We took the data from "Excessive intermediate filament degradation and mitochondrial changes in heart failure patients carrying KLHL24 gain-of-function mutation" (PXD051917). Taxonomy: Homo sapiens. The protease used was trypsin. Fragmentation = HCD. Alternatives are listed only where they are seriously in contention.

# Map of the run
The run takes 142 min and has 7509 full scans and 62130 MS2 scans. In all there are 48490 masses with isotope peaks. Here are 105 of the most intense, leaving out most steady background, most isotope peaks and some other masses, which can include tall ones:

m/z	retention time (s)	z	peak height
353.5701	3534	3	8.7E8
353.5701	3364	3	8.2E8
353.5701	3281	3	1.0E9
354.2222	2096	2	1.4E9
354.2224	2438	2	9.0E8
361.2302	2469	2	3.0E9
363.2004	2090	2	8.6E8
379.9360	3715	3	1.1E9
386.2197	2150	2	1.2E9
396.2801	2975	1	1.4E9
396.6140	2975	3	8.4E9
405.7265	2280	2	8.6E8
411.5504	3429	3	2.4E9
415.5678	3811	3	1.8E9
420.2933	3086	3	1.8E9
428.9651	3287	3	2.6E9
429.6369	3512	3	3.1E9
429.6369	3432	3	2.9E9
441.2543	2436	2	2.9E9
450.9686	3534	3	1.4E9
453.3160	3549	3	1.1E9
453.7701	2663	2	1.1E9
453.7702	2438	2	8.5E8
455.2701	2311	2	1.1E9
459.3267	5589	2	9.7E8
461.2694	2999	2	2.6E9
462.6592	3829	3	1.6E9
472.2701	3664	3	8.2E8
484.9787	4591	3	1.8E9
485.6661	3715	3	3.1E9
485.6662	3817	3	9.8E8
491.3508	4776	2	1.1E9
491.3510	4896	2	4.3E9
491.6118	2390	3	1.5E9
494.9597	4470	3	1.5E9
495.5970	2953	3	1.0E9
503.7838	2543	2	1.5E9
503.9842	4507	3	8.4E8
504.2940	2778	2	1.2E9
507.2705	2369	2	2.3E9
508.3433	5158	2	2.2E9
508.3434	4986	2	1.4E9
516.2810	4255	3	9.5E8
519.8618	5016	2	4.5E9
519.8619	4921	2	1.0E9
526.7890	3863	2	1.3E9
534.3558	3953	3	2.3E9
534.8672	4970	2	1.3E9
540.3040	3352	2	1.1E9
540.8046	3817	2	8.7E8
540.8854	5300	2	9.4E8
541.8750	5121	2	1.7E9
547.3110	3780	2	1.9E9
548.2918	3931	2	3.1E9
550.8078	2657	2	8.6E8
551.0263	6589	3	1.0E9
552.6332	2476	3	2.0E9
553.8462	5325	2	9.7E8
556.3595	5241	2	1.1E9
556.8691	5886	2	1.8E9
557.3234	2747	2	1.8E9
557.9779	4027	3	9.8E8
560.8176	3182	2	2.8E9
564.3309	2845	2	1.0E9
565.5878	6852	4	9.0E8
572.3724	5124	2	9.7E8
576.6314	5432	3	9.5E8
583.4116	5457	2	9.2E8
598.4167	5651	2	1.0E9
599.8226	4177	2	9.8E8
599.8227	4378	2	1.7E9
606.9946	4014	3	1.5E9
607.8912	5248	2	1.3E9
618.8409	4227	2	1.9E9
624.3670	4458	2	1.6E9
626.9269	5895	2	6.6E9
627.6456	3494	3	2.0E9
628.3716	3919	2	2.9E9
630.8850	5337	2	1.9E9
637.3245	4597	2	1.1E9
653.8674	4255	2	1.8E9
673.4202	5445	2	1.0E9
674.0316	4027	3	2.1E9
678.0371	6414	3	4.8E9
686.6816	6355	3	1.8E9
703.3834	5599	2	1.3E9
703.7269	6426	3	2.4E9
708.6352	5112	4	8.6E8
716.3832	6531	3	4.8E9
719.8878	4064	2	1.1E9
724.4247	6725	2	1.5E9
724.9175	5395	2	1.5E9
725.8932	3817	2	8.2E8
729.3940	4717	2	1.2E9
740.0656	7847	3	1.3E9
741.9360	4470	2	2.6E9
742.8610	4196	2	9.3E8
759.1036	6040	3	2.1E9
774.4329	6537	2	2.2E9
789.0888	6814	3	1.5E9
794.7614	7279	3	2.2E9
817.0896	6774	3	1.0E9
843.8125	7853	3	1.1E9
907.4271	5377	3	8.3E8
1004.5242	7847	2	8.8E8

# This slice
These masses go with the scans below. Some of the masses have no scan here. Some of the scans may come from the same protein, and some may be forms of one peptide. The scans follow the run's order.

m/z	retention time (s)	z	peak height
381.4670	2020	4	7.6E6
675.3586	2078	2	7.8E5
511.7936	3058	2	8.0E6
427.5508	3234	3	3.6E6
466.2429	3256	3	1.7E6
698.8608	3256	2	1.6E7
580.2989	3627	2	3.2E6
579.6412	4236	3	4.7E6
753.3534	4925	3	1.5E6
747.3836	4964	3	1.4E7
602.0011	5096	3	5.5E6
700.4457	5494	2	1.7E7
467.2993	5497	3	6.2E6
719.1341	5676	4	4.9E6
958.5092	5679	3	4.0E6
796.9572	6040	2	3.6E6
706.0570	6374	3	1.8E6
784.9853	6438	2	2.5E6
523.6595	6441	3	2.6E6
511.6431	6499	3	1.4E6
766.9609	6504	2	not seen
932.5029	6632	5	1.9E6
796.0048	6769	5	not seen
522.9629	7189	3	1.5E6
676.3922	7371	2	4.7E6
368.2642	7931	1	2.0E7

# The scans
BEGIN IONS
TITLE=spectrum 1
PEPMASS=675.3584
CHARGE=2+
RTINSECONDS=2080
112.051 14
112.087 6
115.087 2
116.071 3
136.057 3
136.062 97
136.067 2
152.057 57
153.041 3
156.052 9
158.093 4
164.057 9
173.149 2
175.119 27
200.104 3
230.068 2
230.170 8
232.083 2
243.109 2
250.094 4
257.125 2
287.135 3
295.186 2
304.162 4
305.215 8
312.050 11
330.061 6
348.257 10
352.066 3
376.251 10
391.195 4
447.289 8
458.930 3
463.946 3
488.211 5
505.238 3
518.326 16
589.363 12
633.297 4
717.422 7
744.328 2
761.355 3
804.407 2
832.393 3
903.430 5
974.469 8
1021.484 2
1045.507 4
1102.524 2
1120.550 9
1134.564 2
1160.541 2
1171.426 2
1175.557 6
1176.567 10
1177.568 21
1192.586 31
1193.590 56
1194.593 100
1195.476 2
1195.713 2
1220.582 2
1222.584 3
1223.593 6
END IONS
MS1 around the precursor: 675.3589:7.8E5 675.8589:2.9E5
Putative peptide: [+304.2071]-AAAAQQNSER
Posterior probability: 0.99
Fragment matches:
imm R-17: 112.087
y1-17: 158.093
y1: 175.119
y2-17: 287.135
y2: 304.162
intact tag: 305.215
a1: 348.257
b1: 376.251
y3: 391.195
b2: 447.289
y4-17: 488.211
y4: 505.238
b3: 518.326
b4: 589.363
y5: 633.297
b5: 717.422
y6-17: 744.328
y6: 761.355
y7: 832.393
y8: 903.430
y9: 974.469

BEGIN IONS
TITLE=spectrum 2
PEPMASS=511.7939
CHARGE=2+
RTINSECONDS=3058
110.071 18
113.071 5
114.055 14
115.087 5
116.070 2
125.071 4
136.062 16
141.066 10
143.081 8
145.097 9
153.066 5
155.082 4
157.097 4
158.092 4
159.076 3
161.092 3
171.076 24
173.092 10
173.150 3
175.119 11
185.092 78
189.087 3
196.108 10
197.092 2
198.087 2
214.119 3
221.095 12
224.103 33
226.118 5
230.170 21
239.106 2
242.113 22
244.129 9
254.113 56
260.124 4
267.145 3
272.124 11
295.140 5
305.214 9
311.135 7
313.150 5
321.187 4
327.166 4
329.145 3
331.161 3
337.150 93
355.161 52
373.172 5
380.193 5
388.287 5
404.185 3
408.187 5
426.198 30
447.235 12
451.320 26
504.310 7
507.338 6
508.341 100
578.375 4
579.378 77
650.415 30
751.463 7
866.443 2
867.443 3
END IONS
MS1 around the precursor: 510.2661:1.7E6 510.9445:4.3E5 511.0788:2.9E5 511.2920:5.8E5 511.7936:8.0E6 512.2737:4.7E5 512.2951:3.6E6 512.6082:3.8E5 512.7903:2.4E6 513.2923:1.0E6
Putative peptide: [+42.0106]-AASTAAGK[+304.2071]
Posterior probability: 0.99
Fragment matches:
b1: 114.055
int AA-28: 115.087
int AS-18: 141.066
int AA: 143.081
int TA-28: 145.097
int TA-18: 155.082
a2: 157.097
int AS: 159.076
int ST-28: 161.092
int ST-18: 171.076
int TA: 173.092
b2: 185.092
int ST: 189.087
int AST-18: 242.113
a3: 244.129
b3-18: 254.113
int AST: 260.124
b3: 272.124
intact tag: 305.214
int ASTA: 331.161
b4-18: 355.161
b4: 373.172
b5-18: 426.198
y1: 451.320
y2: 508.341
y3: 579.378
y4: 650.415
y5: 751.463

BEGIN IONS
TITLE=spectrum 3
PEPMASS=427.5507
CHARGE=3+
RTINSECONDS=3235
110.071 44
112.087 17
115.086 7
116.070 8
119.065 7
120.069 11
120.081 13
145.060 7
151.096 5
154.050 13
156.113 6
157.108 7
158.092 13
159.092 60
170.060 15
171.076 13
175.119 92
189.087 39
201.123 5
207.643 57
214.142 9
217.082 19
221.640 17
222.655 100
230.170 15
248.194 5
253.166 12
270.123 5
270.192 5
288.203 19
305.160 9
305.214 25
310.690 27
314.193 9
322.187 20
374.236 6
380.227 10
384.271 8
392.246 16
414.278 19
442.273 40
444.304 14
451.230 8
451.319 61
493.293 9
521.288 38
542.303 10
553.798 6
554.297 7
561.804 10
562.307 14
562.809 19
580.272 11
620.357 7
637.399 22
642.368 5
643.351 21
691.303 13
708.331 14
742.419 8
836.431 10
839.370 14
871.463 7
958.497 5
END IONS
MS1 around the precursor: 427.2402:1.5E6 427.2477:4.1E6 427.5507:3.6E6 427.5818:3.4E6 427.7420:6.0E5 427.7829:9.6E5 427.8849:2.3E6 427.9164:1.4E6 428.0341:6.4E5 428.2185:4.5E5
Putative peptide: [+304.2071]-HMQEEFR
Posterior probability: 0.99
Fragment matches:
imm H: 110.071
imm R-17: 112.087
imm F: 120.081
y1-18: 157.108
y1-17: 158.092
y1: 175.119
b1^2: 221.640
y2-17: 305.160
intact tag: 305.214
y2: 322.187
a1: 414.278
b1: 442.273
y3: 451.230
y4: 580.272
y5-17: 691.303
y5: 708.331
y6: 839.370

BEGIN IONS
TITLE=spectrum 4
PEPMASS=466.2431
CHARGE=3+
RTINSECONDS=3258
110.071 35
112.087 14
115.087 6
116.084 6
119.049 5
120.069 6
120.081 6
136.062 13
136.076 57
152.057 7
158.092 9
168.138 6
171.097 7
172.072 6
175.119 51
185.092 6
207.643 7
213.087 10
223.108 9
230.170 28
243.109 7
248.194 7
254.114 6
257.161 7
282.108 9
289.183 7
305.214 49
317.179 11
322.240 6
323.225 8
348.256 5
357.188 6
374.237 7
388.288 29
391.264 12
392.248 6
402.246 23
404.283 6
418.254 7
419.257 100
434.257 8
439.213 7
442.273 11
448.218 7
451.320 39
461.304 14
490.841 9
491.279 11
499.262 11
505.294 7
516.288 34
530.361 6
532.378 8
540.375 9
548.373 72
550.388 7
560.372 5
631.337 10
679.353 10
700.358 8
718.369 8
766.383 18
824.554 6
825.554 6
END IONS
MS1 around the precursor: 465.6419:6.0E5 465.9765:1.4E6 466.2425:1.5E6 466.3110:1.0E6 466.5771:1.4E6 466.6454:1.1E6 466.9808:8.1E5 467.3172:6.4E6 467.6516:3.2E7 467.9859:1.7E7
Putative peptide: [+304.2071]-NPDSYNGAVR
Posterior probability: 0.99
Fragment matches:
imm R-17: 112.087
imm Y: 136.076
y1-17: 158.092
y1: 175.119
int NGA: 243.109
y2-17: 257.161
intact tag: 305.214
a1: 391.264
y4: 402.246
b1: 419.257
y5-17: 499.262
y5: 516.288
b3: 631.337
y6: 679.353
b4-18: 700.358
b4: 718.369
y7: 766.383

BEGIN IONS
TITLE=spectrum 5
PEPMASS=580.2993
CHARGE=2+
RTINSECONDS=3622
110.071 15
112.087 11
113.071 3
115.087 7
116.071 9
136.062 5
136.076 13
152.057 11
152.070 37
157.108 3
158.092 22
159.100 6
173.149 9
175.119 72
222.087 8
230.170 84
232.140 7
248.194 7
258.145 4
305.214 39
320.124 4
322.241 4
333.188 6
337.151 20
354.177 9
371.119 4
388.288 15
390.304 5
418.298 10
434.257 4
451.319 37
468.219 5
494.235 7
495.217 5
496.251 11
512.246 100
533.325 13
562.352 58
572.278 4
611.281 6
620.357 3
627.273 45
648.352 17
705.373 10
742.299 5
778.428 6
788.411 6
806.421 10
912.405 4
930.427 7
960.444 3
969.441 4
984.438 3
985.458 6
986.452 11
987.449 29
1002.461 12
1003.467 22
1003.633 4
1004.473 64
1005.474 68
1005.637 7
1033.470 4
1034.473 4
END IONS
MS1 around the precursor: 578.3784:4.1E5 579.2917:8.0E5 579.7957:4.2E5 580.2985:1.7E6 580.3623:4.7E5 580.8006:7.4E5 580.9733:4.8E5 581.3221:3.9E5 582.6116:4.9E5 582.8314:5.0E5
Putative peptide: unknown

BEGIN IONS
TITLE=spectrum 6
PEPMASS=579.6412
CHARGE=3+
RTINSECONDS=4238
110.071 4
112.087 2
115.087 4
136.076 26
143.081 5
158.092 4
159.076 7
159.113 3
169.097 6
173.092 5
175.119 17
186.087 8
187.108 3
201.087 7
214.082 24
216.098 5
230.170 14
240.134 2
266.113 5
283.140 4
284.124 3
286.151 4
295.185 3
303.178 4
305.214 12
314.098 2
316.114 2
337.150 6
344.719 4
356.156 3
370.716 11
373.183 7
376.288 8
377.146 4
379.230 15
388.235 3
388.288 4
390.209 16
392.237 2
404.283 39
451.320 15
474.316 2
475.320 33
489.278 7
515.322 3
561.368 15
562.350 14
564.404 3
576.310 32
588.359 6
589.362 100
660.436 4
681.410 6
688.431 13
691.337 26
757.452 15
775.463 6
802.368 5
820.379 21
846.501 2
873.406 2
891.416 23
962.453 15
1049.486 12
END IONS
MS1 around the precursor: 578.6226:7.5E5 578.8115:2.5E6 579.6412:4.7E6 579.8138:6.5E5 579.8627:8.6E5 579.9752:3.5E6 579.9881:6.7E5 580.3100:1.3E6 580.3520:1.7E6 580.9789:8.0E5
Putative peptide: [+304.2071]-VANVSAAEDSVSQR
Posterior probability: 0.99
Fragment matches:
imm R-17: 112.087
int AA-28: 115.087
int AA: 143.081
y1-17: 158.092
int SA: 159.076
int VS-28: 159.113
int VS-18: 169.097
int AE-28: 173.092
y1: 175.119
int AN: 186.087
int VS: 187.108
int AE: 201.087
int SQ: 216.098
y2-17: 286.151
y2: 303.178
intact tag: 305.214
int AED: 316.114
y3-17: 373.183
a1: 376.288
y3: 390.209
b1: 404.283
b2: 475.320
y4: 489.278
a3: 561.368
y5: 576.310
b3: 589.362
a4: 660.436
b4: 688.431
y6: 691.337
b5-18: 757.452
b5: 775.463
y7-18: 802.368
y7: 820.379
b6: 846.501
y8-18: 873.406
y8: 891.416
y9: 962.453
y10: 1049.486

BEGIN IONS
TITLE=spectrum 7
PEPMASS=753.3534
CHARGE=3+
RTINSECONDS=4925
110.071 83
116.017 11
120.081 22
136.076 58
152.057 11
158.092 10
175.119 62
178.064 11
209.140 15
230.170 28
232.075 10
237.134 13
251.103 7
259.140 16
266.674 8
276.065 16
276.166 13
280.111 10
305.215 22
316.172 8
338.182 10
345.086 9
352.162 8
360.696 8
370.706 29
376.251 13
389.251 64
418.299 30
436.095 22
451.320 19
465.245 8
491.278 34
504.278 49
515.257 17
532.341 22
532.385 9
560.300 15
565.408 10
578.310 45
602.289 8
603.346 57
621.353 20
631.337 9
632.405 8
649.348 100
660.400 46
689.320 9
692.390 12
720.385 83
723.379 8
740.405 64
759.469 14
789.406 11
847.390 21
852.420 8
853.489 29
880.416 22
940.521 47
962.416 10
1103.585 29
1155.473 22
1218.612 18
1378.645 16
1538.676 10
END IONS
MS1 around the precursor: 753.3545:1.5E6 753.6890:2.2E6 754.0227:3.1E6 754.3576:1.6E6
Putative peptide: [+304.2071]-ADSAAC[+57.0215]C[+57.0215]DYSLHVDITR
Posterior probability: 0.99
Fragment matches:
imm H: 110.071
imm Y: 136.076
y1-17: 158.092
y1: 175.119
int HV-28: 209.140
int AC[+57.0215]: 232.075
int HV: 237.134
int YS: 251.103
y2-17: 259.140
int C[+57.0215]D: 276.065
y2: 276.166
intact tag: 305.215
int SLH: 338.182
int HVD: 352.162
y6^2: 370.706
b1: 376.251
y3: 389.251
int C[+57.0215]C[+57.0215]D: 436.095
int LHVD: 465.245
b2: 491.278
y4: 504.278
b3-18: 560.300
b3: 578.310
y5: 603.346
a4: 621.353
b4-18: 631.337
b4: 649.348
a5: 692.390
b5: 720.385
y6-17: 723.379
y6: 740.405
a6: 852.420
y7: 853.489
b6: 880.416
y8: 940.521
y9: 1103.585
b8: 1155.473
y10: 1218.612
y11: 1378.645
y12: 1538.676

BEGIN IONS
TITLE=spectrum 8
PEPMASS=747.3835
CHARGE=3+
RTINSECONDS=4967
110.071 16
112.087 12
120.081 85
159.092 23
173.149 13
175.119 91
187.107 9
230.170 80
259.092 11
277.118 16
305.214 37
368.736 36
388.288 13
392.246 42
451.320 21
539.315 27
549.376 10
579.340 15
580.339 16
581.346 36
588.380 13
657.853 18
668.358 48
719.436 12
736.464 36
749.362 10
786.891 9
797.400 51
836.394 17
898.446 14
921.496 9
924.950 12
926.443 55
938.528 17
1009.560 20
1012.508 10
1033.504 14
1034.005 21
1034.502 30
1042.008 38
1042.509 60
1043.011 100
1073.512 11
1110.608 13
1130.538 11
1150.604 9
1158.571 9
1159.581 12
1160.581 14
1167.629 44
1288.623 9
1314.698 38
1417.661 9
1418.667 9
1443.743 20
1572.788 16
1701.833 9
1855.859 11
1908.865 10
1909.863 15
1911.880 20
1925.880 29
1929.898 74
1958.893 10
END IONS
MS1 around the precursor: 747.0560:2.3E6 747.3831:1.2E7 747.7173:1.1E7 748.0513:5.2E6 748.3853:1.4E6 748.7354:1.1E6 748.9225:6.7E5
Putative peptide: [+304.2071]-SFEEEFGTASDK[+304.2071]ER
Posterior probability: 0.99
Fragment matches:
imm R-17: 112.087
imm F: 120.081
y1: 175.119
int EE: 259.092
int FE: 277.118
intact tag: 305.214
y3^2: 368.736
b1: 392.246
b2: 539.315
y9^2: 657.853
b3: 668.358
y3-17: 719.436
y3: 736.464
y11^2: 786.891
b4: 797.400
a5: 898.446
y5-17: 921.496
y13^2: 924.950
b5: 926.443
y5: 938.528
y6: 1009.560
b6: 1073.512
y7: 1110.608
b7: 1130.538
y8-17: 1150.604
y8: 1167.629
y9: 1314.698
y10: 1443.743
y11: 1572.788
y12: 1701.833

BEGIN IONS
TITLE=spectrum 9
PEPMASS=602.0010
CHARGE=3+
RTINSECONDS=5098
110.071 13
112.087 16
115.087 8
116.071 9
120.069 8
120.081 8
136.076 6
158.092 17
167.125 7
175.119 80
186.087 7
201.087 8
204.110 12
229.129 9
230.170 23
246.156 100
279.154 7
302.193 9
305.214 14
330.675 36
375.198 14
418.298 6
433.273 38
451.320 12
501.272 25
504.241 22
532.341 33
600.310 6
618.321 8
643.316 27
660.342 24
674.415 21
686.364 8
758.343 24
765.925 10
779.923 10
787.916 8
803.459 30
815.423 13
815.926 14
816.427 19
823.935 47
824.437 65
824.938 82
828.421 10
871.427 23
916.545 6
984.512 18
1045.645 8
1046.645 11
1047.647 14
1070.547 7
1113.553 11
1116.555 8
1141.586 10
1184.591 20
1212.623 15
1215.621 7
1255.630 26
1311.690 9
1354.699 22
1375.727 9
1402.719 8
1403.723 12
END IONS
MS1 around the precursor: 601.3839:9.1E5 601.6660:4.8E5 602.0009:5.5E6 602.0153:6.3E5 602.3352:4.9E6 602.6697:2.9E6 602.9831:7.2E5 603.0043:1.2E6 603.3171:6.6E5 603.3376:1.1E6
Putative peptide: [+304.2071]-QVAAELLDREEAR
Posterior probability: 0.99
Fragment matches:
imm R-17: 112.087
y1-17: 158.092
y1: 175.119
int AE: 201.087
y2-17: 229.129
y2: 246.156
intact tag: 305.214
y5^2: 330.675
y3: 375.198
b1: 433.273
y8^2: 501.272
y4: 504.241
b2: 532.341
y5-17: 643.316
y5: 660.342
b4: 674.415
y12^2: 686.364
y6-17: 758.343
b11^2: 779.923
b5: 803.459
y7-17: 871.427
b6: 916.545
y8-17: 984.512
y9-17: 1113.553
y10-17: 1184.591
y11-17: 1255.630
y12-17: 1354.699

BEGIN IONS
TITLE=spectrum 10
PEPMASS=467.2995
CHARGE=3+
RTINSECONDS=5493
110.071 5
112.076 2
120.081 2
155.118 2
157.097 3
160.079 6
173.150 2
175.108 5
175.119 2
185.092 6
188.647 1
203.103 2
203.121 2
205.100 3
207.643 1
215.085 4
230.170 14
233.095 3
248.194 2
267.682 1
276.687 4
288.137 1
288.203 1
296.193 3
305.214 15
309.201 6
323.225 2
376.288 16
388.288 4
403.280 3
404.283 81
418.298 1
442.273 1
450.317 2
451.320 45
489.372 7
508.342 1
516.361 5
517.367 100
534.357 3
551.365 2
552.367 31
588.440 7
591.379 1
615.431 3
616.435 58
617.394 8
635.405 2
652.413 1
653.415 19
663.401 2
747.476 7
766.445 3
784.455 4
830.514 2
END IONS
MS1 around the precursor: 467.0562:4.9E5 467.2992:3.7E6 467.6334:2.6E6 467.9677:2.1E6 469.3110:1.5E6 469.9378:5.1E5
Putative peptide: [+304.2071]-VIVMTTK[+304.2071]
Posterior probability: 0.99
Fragment matches:
int TT-28: 175.108
int TT-18: 185.092
int TT: 203.103
int MT-28: 205.100
int MT-18: 215.085
int MT: 233.095
y2-18^2: 267.682
y2^2: 276.687
intact tag: 305.214
a1: 376.288
b1: 404.283
y1: 451.320
a2: 489.372
b2: 517.367
y2-18: 534.357
y2: 552.367
a3: 588.440
b3: 616.435
y3-18: 635.405
y3: 653.415
b4: 747.476
y4-18: 766.445
y4: 784.455
b5-18: 830.514

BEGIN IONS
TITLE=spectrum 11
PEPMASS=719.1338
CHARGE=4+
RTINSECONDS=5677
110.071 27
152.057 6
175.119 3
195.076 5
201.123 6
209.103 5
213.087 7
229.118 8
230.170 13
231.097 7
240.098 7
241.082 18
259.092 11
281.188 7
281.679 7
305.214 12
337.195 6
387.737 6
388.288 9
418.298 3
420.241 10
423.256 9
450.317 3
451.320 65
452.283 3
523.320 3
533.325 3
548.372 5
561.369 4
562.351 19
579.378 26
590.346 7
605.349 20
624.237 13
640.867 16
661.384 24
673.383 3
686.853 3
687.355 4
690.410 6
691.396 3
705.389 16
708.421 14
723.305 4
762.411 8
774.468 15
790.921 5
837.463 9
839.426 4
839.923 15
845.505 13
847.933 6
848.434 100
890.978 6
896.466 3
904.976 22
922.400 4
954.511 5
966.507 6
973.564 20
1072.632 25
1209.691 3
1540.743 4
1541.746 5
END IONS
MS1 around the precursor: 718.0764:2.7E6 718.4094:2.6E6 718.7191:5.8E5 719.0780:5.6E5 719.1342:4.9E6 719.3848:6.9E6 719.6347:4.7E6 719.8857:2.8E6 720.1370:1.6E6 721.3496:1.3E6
Putative peptide: [+304.2071]-DLGALAQVHAENGDIVEEEQK[+304.2071]
Posterior probability: 0.99
Fragment matches:
imm H: 110.071
int DI-28: 201.123
int HA: 209.103
int DI: 229.118
int EE-28: 231.097
int EE-18: 241.082
int EE: 259.092
y2-17^2: 281.679
intact tag: 305.214
b1: 420.241
y1: 451.320
b2: 533.325
y2-18: 561.369
a3: 562.351
y2: 579.378
b3: 590.346
b9^2: 605.349
b10^2: 640.867
b4: 661.384
y3-18: 690.410
y3-17: 691.396
b11^2: 705.389
y3: 708.421
b12^2: 762.411
b5: 774.468
b13^2: 790.921
y4: 837.463
b14-18^2: 839.426
b14-17^2: 839.923
b6: 845.505
b14^2: 848.434
b15-17^2: 896.466
b15^2: 904.976
b16^2: 954.511
y5: 966.507
b7: 973.564
b8: 1072.632
b9: 1209.691

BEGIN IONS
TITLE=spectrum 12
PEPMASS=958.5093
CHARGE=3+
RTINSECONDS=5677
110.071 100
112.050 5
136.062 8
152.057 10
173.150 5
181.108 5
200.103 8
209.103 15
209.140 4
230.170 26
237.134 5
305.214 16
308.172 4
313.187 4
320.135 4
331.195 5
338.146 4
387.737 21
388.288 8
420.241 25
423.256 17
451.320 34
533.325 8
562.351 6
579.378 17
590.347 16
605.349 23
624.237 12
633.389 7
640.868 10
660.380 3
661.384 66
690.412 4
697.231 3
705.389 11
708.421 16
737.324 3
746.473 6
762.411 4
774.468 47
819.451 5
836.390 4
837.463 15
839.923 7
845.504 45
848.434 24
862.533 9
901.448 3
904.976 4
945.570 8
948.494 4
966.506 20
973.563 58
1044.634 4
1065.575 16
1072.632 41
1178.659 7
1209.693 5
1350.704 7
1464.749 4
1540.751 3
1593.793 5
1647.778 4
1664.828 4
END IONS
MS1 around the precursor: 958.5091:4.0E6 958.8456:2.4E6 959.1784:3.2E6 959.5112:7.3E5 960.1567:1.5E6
Same neutral mass as scan 11, at another charge and at about the same time. The peaks in common include scan 11's b12^2, b14^2, b15^2, y1, y2, y3, y4 and y5.
Putative peptide: [+304.2071]-DLGALAQVHAENGDIVEEEQK[+304.2071]
Posterior probability: 0.99
Fragment matches:
imm H: 110.071
int HA-28: 181.108
int AQ: 200.103
int HA: 209.103
int VH-28: 209.140
int VH: 237.134
intact tag: 305.214
int VHA: 308.172
int LAQ: 313.187
int HAE-18: 320.135
int HAE: 338.146
b1: 420.241
y1: 451.320
b2: 533.325
a3: 562.351
y2: 579.378
b3: 590.347
b9^2: 605.349
a4: 633.389
b10^2: 640.868
b4: 661.384
y3-18: 690.412
b11^2: 705.389
y3: 708.421
a5: 746.473
b12^2: 762.411
b5: 774.468
y4-18: 819.451
y4: 837.463
b14-17^2: 839.923
b6: 845.504
b14^2: 848.434
y13^2: 901.448
b15^2: 904.976
a7: 945.570
y5-18: 948.494
y5: 966.506
b7: 973.563
a8: 1044.634
y6: 1065.575
b8: 1072.632
y7: 1178.659
b9: 1209.693
y9: 1350.704
y10: 1464.749
y11: 1593.793
y12: 1664.828

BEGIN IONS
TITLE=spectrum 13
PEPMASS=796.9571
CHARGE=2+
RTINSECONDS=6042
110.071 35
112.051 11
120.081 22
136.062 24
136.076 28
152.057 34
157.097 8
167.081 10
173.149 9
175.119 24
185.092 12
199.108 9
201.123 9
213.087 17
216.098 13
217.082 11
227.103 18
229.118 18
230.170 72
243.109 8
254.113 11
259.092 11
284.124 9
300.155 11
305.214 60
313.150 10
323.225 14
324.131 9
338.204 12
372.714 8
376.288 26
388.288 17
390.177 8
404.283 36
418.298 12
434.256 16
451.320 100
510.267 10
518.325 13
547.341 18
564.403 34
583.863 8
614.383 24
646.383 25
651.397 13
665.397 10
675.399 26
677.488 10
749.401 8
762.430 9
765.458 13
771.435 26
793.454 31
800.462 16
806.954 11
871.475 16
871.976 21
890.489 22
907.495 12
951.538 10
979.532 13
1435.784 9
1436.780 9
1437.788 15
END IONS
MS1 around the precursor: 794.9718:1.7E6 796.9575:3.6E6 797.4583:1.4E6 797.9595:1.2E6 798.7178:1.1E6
Putative peptide: [+304.2071]-VNQFWYK[+304.2071]
Posterior probability: 0.99
Fragment matches:
imm F: 120.081
imm Y: 136.076
intact tag: 305.214
a1: 376.288
int NQF: 390.177
b1: 404.283
y1: 451.320
b2: 518.325
y2: 614.383
b3: 646.383
a4: 765.458
b4: 793.454
y3: 800.462
a5: 951.538
b5: 979.532

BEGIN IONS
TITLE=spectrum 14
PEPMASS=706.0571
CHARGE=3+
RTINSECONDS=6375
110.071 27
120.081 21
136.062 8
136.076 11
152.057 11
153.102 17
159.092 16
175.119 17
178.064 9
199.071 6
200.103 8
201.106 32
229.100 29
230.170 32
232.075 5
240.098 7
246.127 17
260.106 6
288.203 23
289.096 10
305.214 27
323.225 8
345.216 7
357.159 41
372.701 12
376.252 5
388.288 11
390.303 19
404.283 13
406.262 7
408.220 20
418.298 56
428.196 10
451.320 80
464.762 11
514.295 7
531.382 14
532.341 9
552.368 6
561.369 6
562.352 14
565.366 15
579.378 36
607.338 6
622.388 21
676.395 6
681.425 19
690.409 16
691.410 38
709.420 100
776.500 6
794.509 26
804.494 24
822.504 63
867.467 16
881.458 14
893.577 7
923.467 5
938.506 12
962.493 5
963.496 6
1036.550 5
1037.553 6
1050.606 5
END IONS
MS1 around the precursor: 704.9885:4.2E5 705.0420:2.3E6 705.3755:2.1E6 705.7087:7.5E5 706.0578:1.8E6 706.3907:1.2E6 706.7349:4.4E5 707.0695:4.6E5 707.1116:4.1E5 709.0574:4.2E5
Putative peptide: [+304.2071]-IFGSIPMQAC[+57.0215]QQK[+304.2071]
Posterior probability: 0.99
Fragment matches:
imm F: 120.081
int QA: 200.103
int PM-28: 201.106
int PM: 229.100
int AC[+57.0215]: 232.075
int MQ: 260.106
int C[+57.0215]Q: 289.096
intact tag: 305.214
int PMQ: 357.159
a1: 390.303
b1: 418.298
int PMQA: 428.196
y1: 451.320
y2-18: 561.369
y2-17: 562.352
b2: 565.366
y2: 579.378
b3: 622.388
a4: 681.425
y3-17: 690.409
b4-18: 691.410
b4: 709.420
a5: 794.509
b5-18: 804.494
b5: 822.504
y4: 867.467
y5: 938.506
b7: 1050.606

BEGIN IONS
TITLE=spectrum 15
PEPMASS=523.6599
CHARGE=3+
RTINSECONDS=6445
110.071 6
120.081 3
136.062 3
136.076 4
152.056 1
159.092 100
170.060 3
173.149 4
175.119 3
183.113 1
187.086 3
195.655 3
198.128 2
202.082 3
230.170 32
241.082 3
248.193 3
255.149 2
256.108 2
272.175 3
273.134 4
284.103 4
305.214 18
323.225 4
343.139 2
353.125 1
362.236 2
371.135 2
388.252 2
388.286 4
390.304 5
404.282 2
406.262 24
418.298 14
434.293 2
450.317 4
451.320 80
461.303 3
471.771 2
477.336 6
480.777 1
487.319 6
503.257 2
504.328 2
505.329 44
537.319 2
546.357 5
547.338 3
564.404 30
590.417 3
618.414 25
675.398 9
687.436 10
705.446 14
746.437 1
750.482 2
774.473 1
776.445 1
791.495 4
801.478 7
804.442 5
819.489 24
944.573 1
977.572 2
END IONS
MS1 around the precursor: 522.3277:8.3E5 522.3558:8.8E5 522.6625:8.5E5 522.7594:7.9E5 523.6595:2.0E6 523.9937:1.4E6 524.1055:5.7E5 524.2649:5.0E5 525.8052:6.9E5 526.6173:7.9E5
Putative peptide: [+304.2071]-TVISNWIK[+304.2071]
Posterior probability: 0.99
Fragment matches:
imm W: 159.092
int SN: 202.082
intact tag: 305.214
b1: 406.262
y1-17: 434.293
y1: 451.320
a2: 477.336
b2-18: 487.319
b2: 505.329
y2: 564.404
a3: 590.417
b3: 618.414
b4-18: 687.436
b4: 705.446
y3: 750.482
a5: 791.495
b5-18: 801.478
b5: 819.489

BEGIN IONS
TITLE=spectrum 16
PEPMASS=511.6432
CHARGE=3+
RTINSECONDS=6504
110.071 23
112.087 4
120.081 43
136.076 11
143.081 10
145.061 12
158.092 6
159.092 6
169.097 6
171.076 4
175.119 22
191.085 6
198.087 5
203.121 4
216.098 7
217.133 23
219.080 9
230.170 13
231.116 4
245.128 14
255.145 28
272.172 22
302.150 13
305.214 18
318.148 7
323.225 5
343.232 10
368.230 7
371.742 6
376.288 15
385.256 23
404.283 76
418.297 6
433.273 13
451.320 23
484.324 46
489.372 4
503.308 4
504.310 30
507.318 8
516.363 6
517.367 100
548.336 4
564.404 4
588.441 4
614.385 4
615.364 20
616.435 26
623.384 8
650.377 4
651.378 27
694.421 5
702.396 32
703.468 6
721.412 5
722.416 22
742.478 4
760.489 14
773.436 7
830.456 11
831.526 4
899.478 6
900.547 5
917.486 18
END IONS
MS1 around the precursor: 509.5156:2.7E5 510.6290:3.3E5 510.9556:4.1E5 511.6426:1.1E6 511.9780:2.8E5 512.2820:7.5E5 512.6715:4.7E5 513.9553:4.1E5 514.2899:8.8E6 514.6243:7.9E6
Putative peptide: [+304.2071]-VLVSGASMVLPR
Posterior probability: 0.99
Fragment matches:
imm R-17: 112.087
int SG: 145.061
y1-17: 158.092
y1: 175.119
int SM-28: 191.085
int SGA-18: 198.087
int MV-28: 203.121
int SGA: 216.098
int SM: 219.080
int MV: 231.116
y2-17: 255.145
y2: 272.172
intact tag: 305.214
int SMV: 318.148
y3-17: 368.230
a1: 376.288
y3: 385.256
b1: 404.283
y4: 484.324
a2: 489.372
b2: 517.367
a3: 588.441
y5: 615.364
b3: 616.435
y6: 702.396
b4: 703.468
b5-18: 742.478
b5: 760.489
y7: 773.436
y8: 830.456
b6: 831.526
y9-18: 899.478
b7-18: 900.547
y9: 917.486

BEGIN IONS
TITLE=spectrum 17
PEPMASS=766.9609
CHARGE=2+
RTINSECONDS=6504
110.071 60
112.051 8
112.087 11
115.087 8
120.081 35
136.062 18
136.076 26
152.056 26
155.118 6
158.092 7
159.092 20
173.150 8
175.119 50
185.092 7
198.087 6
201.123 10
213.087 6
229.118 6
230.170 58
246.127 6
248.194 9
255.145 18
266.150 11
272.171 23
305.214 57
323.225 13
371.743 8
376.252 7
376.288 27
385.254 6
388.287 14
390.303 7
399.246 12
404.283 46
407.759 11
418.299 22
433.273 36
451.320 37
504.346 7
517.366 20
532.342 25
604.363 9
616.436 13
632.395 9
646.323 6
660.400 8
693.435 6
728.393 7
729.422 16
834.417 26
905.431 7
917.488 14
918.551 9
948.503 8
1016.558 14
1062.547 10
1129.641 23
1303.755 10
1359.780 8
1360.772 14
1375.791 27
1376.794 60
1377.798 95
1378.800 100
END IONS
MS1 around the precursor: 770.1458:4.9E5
The same neutral mass as scan 16, at another charge and at about the same time. The peaks in common include scan 16's b1, b2, b3, y1, y2, y3 and y9.
Putative peptide: [+304.2071]-VLVSGASMVLPR
Posterior probability: 0.99
Fragment matches:
imm R-17: 112.087
y1-17: 158.092
y1: 175.119
y2-17: 255.145
y2: 272.171
intact tag: 305.214
a1: 376.288
y3: 385.254
b1: 404.283
b2: 517.366
b3: 616.436
y9: 917.488
b7: 918.551
y10: 1016.558
y11: 1129.641

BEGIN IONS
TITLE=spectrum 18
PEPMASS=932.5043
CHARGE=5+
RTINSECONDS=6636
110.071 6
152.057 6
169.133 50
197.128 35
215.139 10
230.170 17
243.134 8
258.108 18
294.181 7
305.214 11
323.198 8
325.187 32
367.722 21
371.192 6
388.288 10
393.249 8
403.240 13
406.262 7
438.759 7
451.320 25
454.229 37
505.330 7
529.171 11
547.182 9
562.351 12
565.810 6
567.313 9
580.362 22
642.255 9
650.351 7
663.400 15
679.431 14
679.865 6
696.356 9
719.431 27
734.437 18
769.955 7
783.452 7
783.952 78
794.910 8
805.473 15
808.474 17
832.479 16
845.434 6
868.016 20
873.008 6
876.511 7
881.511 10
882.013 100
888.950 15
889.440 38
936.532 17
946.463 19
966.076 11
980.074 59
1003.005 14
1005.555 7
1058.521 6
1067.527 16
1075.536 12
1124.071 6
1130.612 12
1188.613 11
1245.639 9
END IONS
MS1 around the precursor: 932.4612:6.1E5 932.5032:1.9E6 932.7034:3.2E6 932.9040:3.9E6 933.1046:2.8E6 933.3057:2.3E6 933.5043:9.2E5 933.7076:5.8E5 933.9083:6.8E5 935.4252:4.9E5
Putative peptide: [+304.2071]-TVSAAAAEK[+304.2071]EPVPVPVQEIEIDSTTELDGHQEVEK[+304.2071]
Posterior probability: 0.99
Fragment matches:
imm H: 110.071
int PV-28: 169.133
int PV: 197.128
int EI-28: 215.139
int EI: 243.134
int QE: 258.108
int PVP: 294.181
intact tag: 305.214
int PVQ: 325.187
int QEI: 371.192
int PVPV: 393.249
b1: 406.262
y1: 451.320
int PVQE: 454.229
b2: 505.330
y2-18: 562.351
y7^2: 565.810
int PVQEI: 567.313
y2: 580.362
int PVPVQE: 650.351
b4: 663.400
y3: 679.431
y9^2: 679.865
int PVQEIE: 696.356
b9^2: 719.431
b5: 734.437
b10^2: 783.952
y11^2: 794.910
b6: 805.473
y4: 808.474
b11^2: 832.479
y12^2: 845.434
b12-18^2: 873.008
b7: 876.511
b12^2: 882.013
y13^2: 888.950
y5: 936.532
y14^2: 946.463
b14^2: 980.074
y15^2: 1003.005
b8: 1005.555
y16-18^2: 1058.521
y16^2: 1067.527
y17^2: 1124.071
y7: 1130.612
y8: 1245.639

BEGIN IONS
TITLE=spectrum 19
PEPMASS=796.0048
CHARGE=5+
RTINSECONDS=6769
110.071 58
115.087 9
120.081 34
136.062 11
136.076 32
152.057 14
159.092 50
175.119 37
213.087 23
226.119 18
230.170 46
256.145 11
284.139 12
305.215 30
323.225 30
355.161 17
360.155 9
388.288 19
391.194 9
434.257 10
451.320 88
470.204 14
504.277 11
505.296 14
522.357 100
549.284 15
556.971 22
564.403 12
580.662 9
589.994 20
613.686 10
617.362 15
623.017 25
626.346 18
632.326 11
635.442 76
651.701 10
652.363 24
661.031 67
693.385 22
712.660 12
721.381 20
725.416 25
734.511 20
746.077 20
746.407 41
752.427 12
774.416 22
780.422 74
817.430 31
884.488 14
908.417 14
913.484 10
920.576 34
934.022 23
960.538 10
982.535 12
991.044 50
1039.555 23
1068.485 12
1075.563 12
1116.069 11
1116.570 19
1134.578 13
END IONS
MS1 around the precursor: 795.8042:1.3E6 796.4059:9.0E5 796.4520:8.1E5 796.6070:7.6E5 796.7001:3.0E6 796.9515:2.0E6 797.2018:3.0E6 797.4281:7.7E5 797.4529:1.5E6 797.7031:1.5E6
Putative peptide: [+304.2071]-EDTEEHHLRDYFEEYGK[+304.2071]IDTIEIITDR via the M+1 peak
Posterior probability: 0.90
Fragment matches:
imm H: 110.071
imm F: 120.081
imm Y: 136.076
y1: 175.119
intact tag: 305.215
y3: 391.194
b1: 434.257
y4: 504.277
b2: 549.284
y5: 617.362
b3-18: 632.326
y6: 746.407
b5: 908.417
y8: 960.538
y9: 1075.563

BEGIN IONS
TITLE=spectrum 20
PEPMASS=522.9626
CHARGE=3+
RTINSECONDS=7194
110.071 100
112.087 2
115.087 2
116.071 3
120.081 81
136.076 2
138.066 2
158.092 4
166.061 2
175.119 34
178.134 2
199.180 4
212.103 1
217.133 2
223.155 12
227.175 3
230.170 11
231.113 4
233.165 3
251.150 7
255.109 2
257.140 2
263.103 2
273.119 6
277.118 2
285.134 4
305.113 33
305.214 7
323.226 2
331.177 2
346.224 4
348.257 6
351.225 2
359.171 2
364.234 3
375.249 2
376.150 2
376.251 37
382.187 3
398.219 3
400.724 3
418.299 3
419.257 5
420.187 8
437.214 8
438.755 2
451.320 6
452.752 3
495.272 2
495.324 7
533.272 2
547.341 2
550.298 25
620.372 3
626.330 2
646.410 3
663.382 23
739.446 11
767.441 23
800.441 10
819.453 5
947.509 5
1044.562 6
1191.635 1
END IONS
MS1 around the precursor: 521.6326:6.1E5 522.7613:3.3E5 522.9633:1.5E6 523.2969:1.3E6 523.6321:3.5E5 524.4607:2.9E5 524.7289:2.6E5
Putative peptide: [+304.2071]-AFPFHIIFDR
Posterior probability: 0.99
Fragment matches:
imm H: 110.071
imm R-17: 112.087
imm F: 120.081
y1-17: 158.092
y1: 175.119
int II-28: 199.180
int HI-28: 223.155
int II: 227.175
int HI: 251.150
int FH-28: 257.140
int FD: 263.103
y2-17: 273.119
int FH: 285.134
intact tag: 305.214
a1: 348.257
int HII: 364.234
b1: 376.251
int PFH: 382.187
int FHI: 398.219
y6^2: 400.724
y3-17: 420.187
y3: 437.214
b5^2: 452.752
int PFHI: 495.272
a2: 495.324
y4-17: 533.272
y4: 550.298
b3: 620.372
y5: 663.382
a4: 739.446
b4: 767.441
y6: 800.441
y7: 947.509
y8: 1044.562
y9: 1191.635

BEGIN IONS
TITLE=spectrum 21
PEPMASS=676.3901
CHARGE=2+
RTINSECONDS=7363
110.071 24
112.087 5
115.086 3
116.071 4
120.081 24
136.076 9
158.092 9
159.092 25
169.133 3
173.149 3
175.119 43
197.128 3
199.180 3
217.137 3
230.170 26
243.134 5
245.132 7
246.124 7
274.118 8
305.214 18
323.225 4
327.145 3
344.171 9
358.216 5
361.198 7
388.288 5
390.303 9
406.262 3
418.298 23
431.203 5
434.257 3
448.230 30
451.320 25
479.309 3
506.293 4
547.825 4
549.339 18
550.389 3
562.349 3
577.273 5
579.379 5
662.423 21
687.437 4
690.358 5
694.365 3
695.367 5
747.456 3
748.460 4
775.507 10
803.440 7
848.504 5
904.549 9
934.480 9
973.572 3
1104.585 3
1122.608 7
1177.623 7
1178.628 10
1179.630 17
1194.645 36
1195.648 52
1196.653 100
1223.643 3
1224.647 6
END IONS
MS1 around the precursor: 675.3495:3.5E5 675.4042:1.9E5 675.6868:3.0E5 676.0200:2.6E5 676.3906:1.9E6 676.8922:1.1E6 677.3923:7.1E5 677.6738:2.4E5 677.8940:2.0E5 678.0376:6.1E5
Putative peptide: [+304.2071]-LMLLESWR
Posterior probability: 0.99
Fragment matches:
imm R-17: 112.087
y1-17: 158.092
imm W: 159.092
y1: 175.119
intact tag: 305.214
y2-17: 344.171
int MLL: 358.216
y2: 361.198
a1: 390.303
b1: 418.298
y3-17: 431.203
y3: 448.230
b2: 549.339
y4: 577.273
b3: 662.423
y5: 690.358
b4: 775.507
y6: 803.440
b5: 904.549
y7: 934.480
b6-18: 973.572

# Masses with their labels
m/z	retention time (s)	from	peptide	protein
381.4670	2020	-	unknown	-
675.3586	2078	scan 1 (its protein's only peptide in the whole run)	[+304.2071]-AAAAQQNSER	BICC1 (rests on one peptide)
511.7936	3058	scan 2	[+42.0106]-AASTAAGK[+304.2071]	CRNKL1
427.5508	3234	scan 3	[+304.2071]-HMQEEFR	PIGO
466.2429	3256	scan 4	[+304.2071]-NPDSYNGAVR	NUDCD3
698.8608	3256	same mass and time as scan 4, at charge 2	[+304.2071]-NPDSYNGAVR	NUDCD3
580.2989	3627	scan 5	unknown	-
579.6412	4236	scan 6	[+304.2071]-VANVSAAEDSVSQR	DDX56
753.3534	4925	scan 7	[+304.2071]-ADSAAC[+57.0215]C[+57.0215]DYSLHVDITR	DPYSL4
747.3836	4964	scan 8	[+304.2071]-SFEEEFGTASDK[+304.2071]ER	CRNKL1
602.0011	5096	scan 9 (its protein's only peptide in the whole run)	[+304.2071]-QVAAELLDREEAR	FRA10AC1 (rests on one peptide)
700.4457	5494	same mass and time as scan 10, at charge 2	[+304.2071]-VIVMTTK[+304.2071]	PTPN11
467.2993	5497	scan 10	[+304.2071]-VIVMTTK[+304.2071]	PTPN11
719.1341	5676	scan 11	[+304.2071]-DLGALAQVHAENGDIVEEEQK[+304.2071]	DPYSL4
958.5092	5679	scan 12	[+304.2071]-DLGALAQVHAENGDIVEEEQK[+304.2071]	DPYSL4
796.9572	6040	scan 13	[+304.2071]-VNQFWYK[+304.2071]	CRNKL1
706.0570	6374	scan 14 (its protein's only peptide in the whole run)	[+304.2071]-IFGSIPMQAC[+57.0215]QQK[+304.2071]	ZCCHC8 (rests on one peptide)
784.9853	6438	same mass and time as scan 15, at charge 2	[+304.2071]-TVISNWIK[+304.2071]	CRNKL1
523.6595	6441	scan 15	[+304.2071]-TVISNWIK[+304.2071]	CRNKL1
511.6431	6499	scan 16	[+304.2071]-VLVSGASMVLPR	PIGO
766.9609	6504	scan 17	[+304.2071]-VLVSGASMVLPR	PIGO
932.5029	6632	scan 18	[+304.2071]-TVSAAAAEK[+304.2071]EPVPVPVQEIEIDSTTELDGHQEVEK[+304.2071]	NUDCD3
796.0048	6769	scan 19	[+304.2071]-EDTEEHHLRDYFEEYGK[+304.2071]IDTIEIITDR via the M+1 peak	HNRNPA2B1
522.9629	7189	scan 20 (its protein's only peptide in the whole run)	[+304.2071]-AFPFHIIFDR	GUCY1B1 (rests on one peptide)
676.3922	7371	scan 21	[+304.2071]-LMLLESWR	CRNKL1
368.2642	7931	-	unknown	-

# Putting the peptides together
- Scans 2, 8, 13, 15 and 21: 5 peptides of Crooked neck-like protein 1 (CRNKL1, Q9BZJ0). These scans cover residues 163-170, 240-247, 309-315 and 752-773 of its 848 residues.
- Scans 3, 16 and 17: 2 peptides of GPI ethanolamine phosphate transferase 3, catalytic subunit (PIGO, Q8TEQ8). These scans cover residues 734-745 and 803-809 of its 1089 residues.
- Scans 4 and 18: 2 peptides of NudC domain-containing protein 3 (NUDCD3, Q8IVD9). These scans cover residues 98-132 and 178-187 of its 361 residues.
- Scans 7, 11 and 12: 2 peptides of Dihydropyrimidinase-related protein 4 (DPYSL4, O14531). These scans cover residues 127-143 and 190-210 of its 572 residues.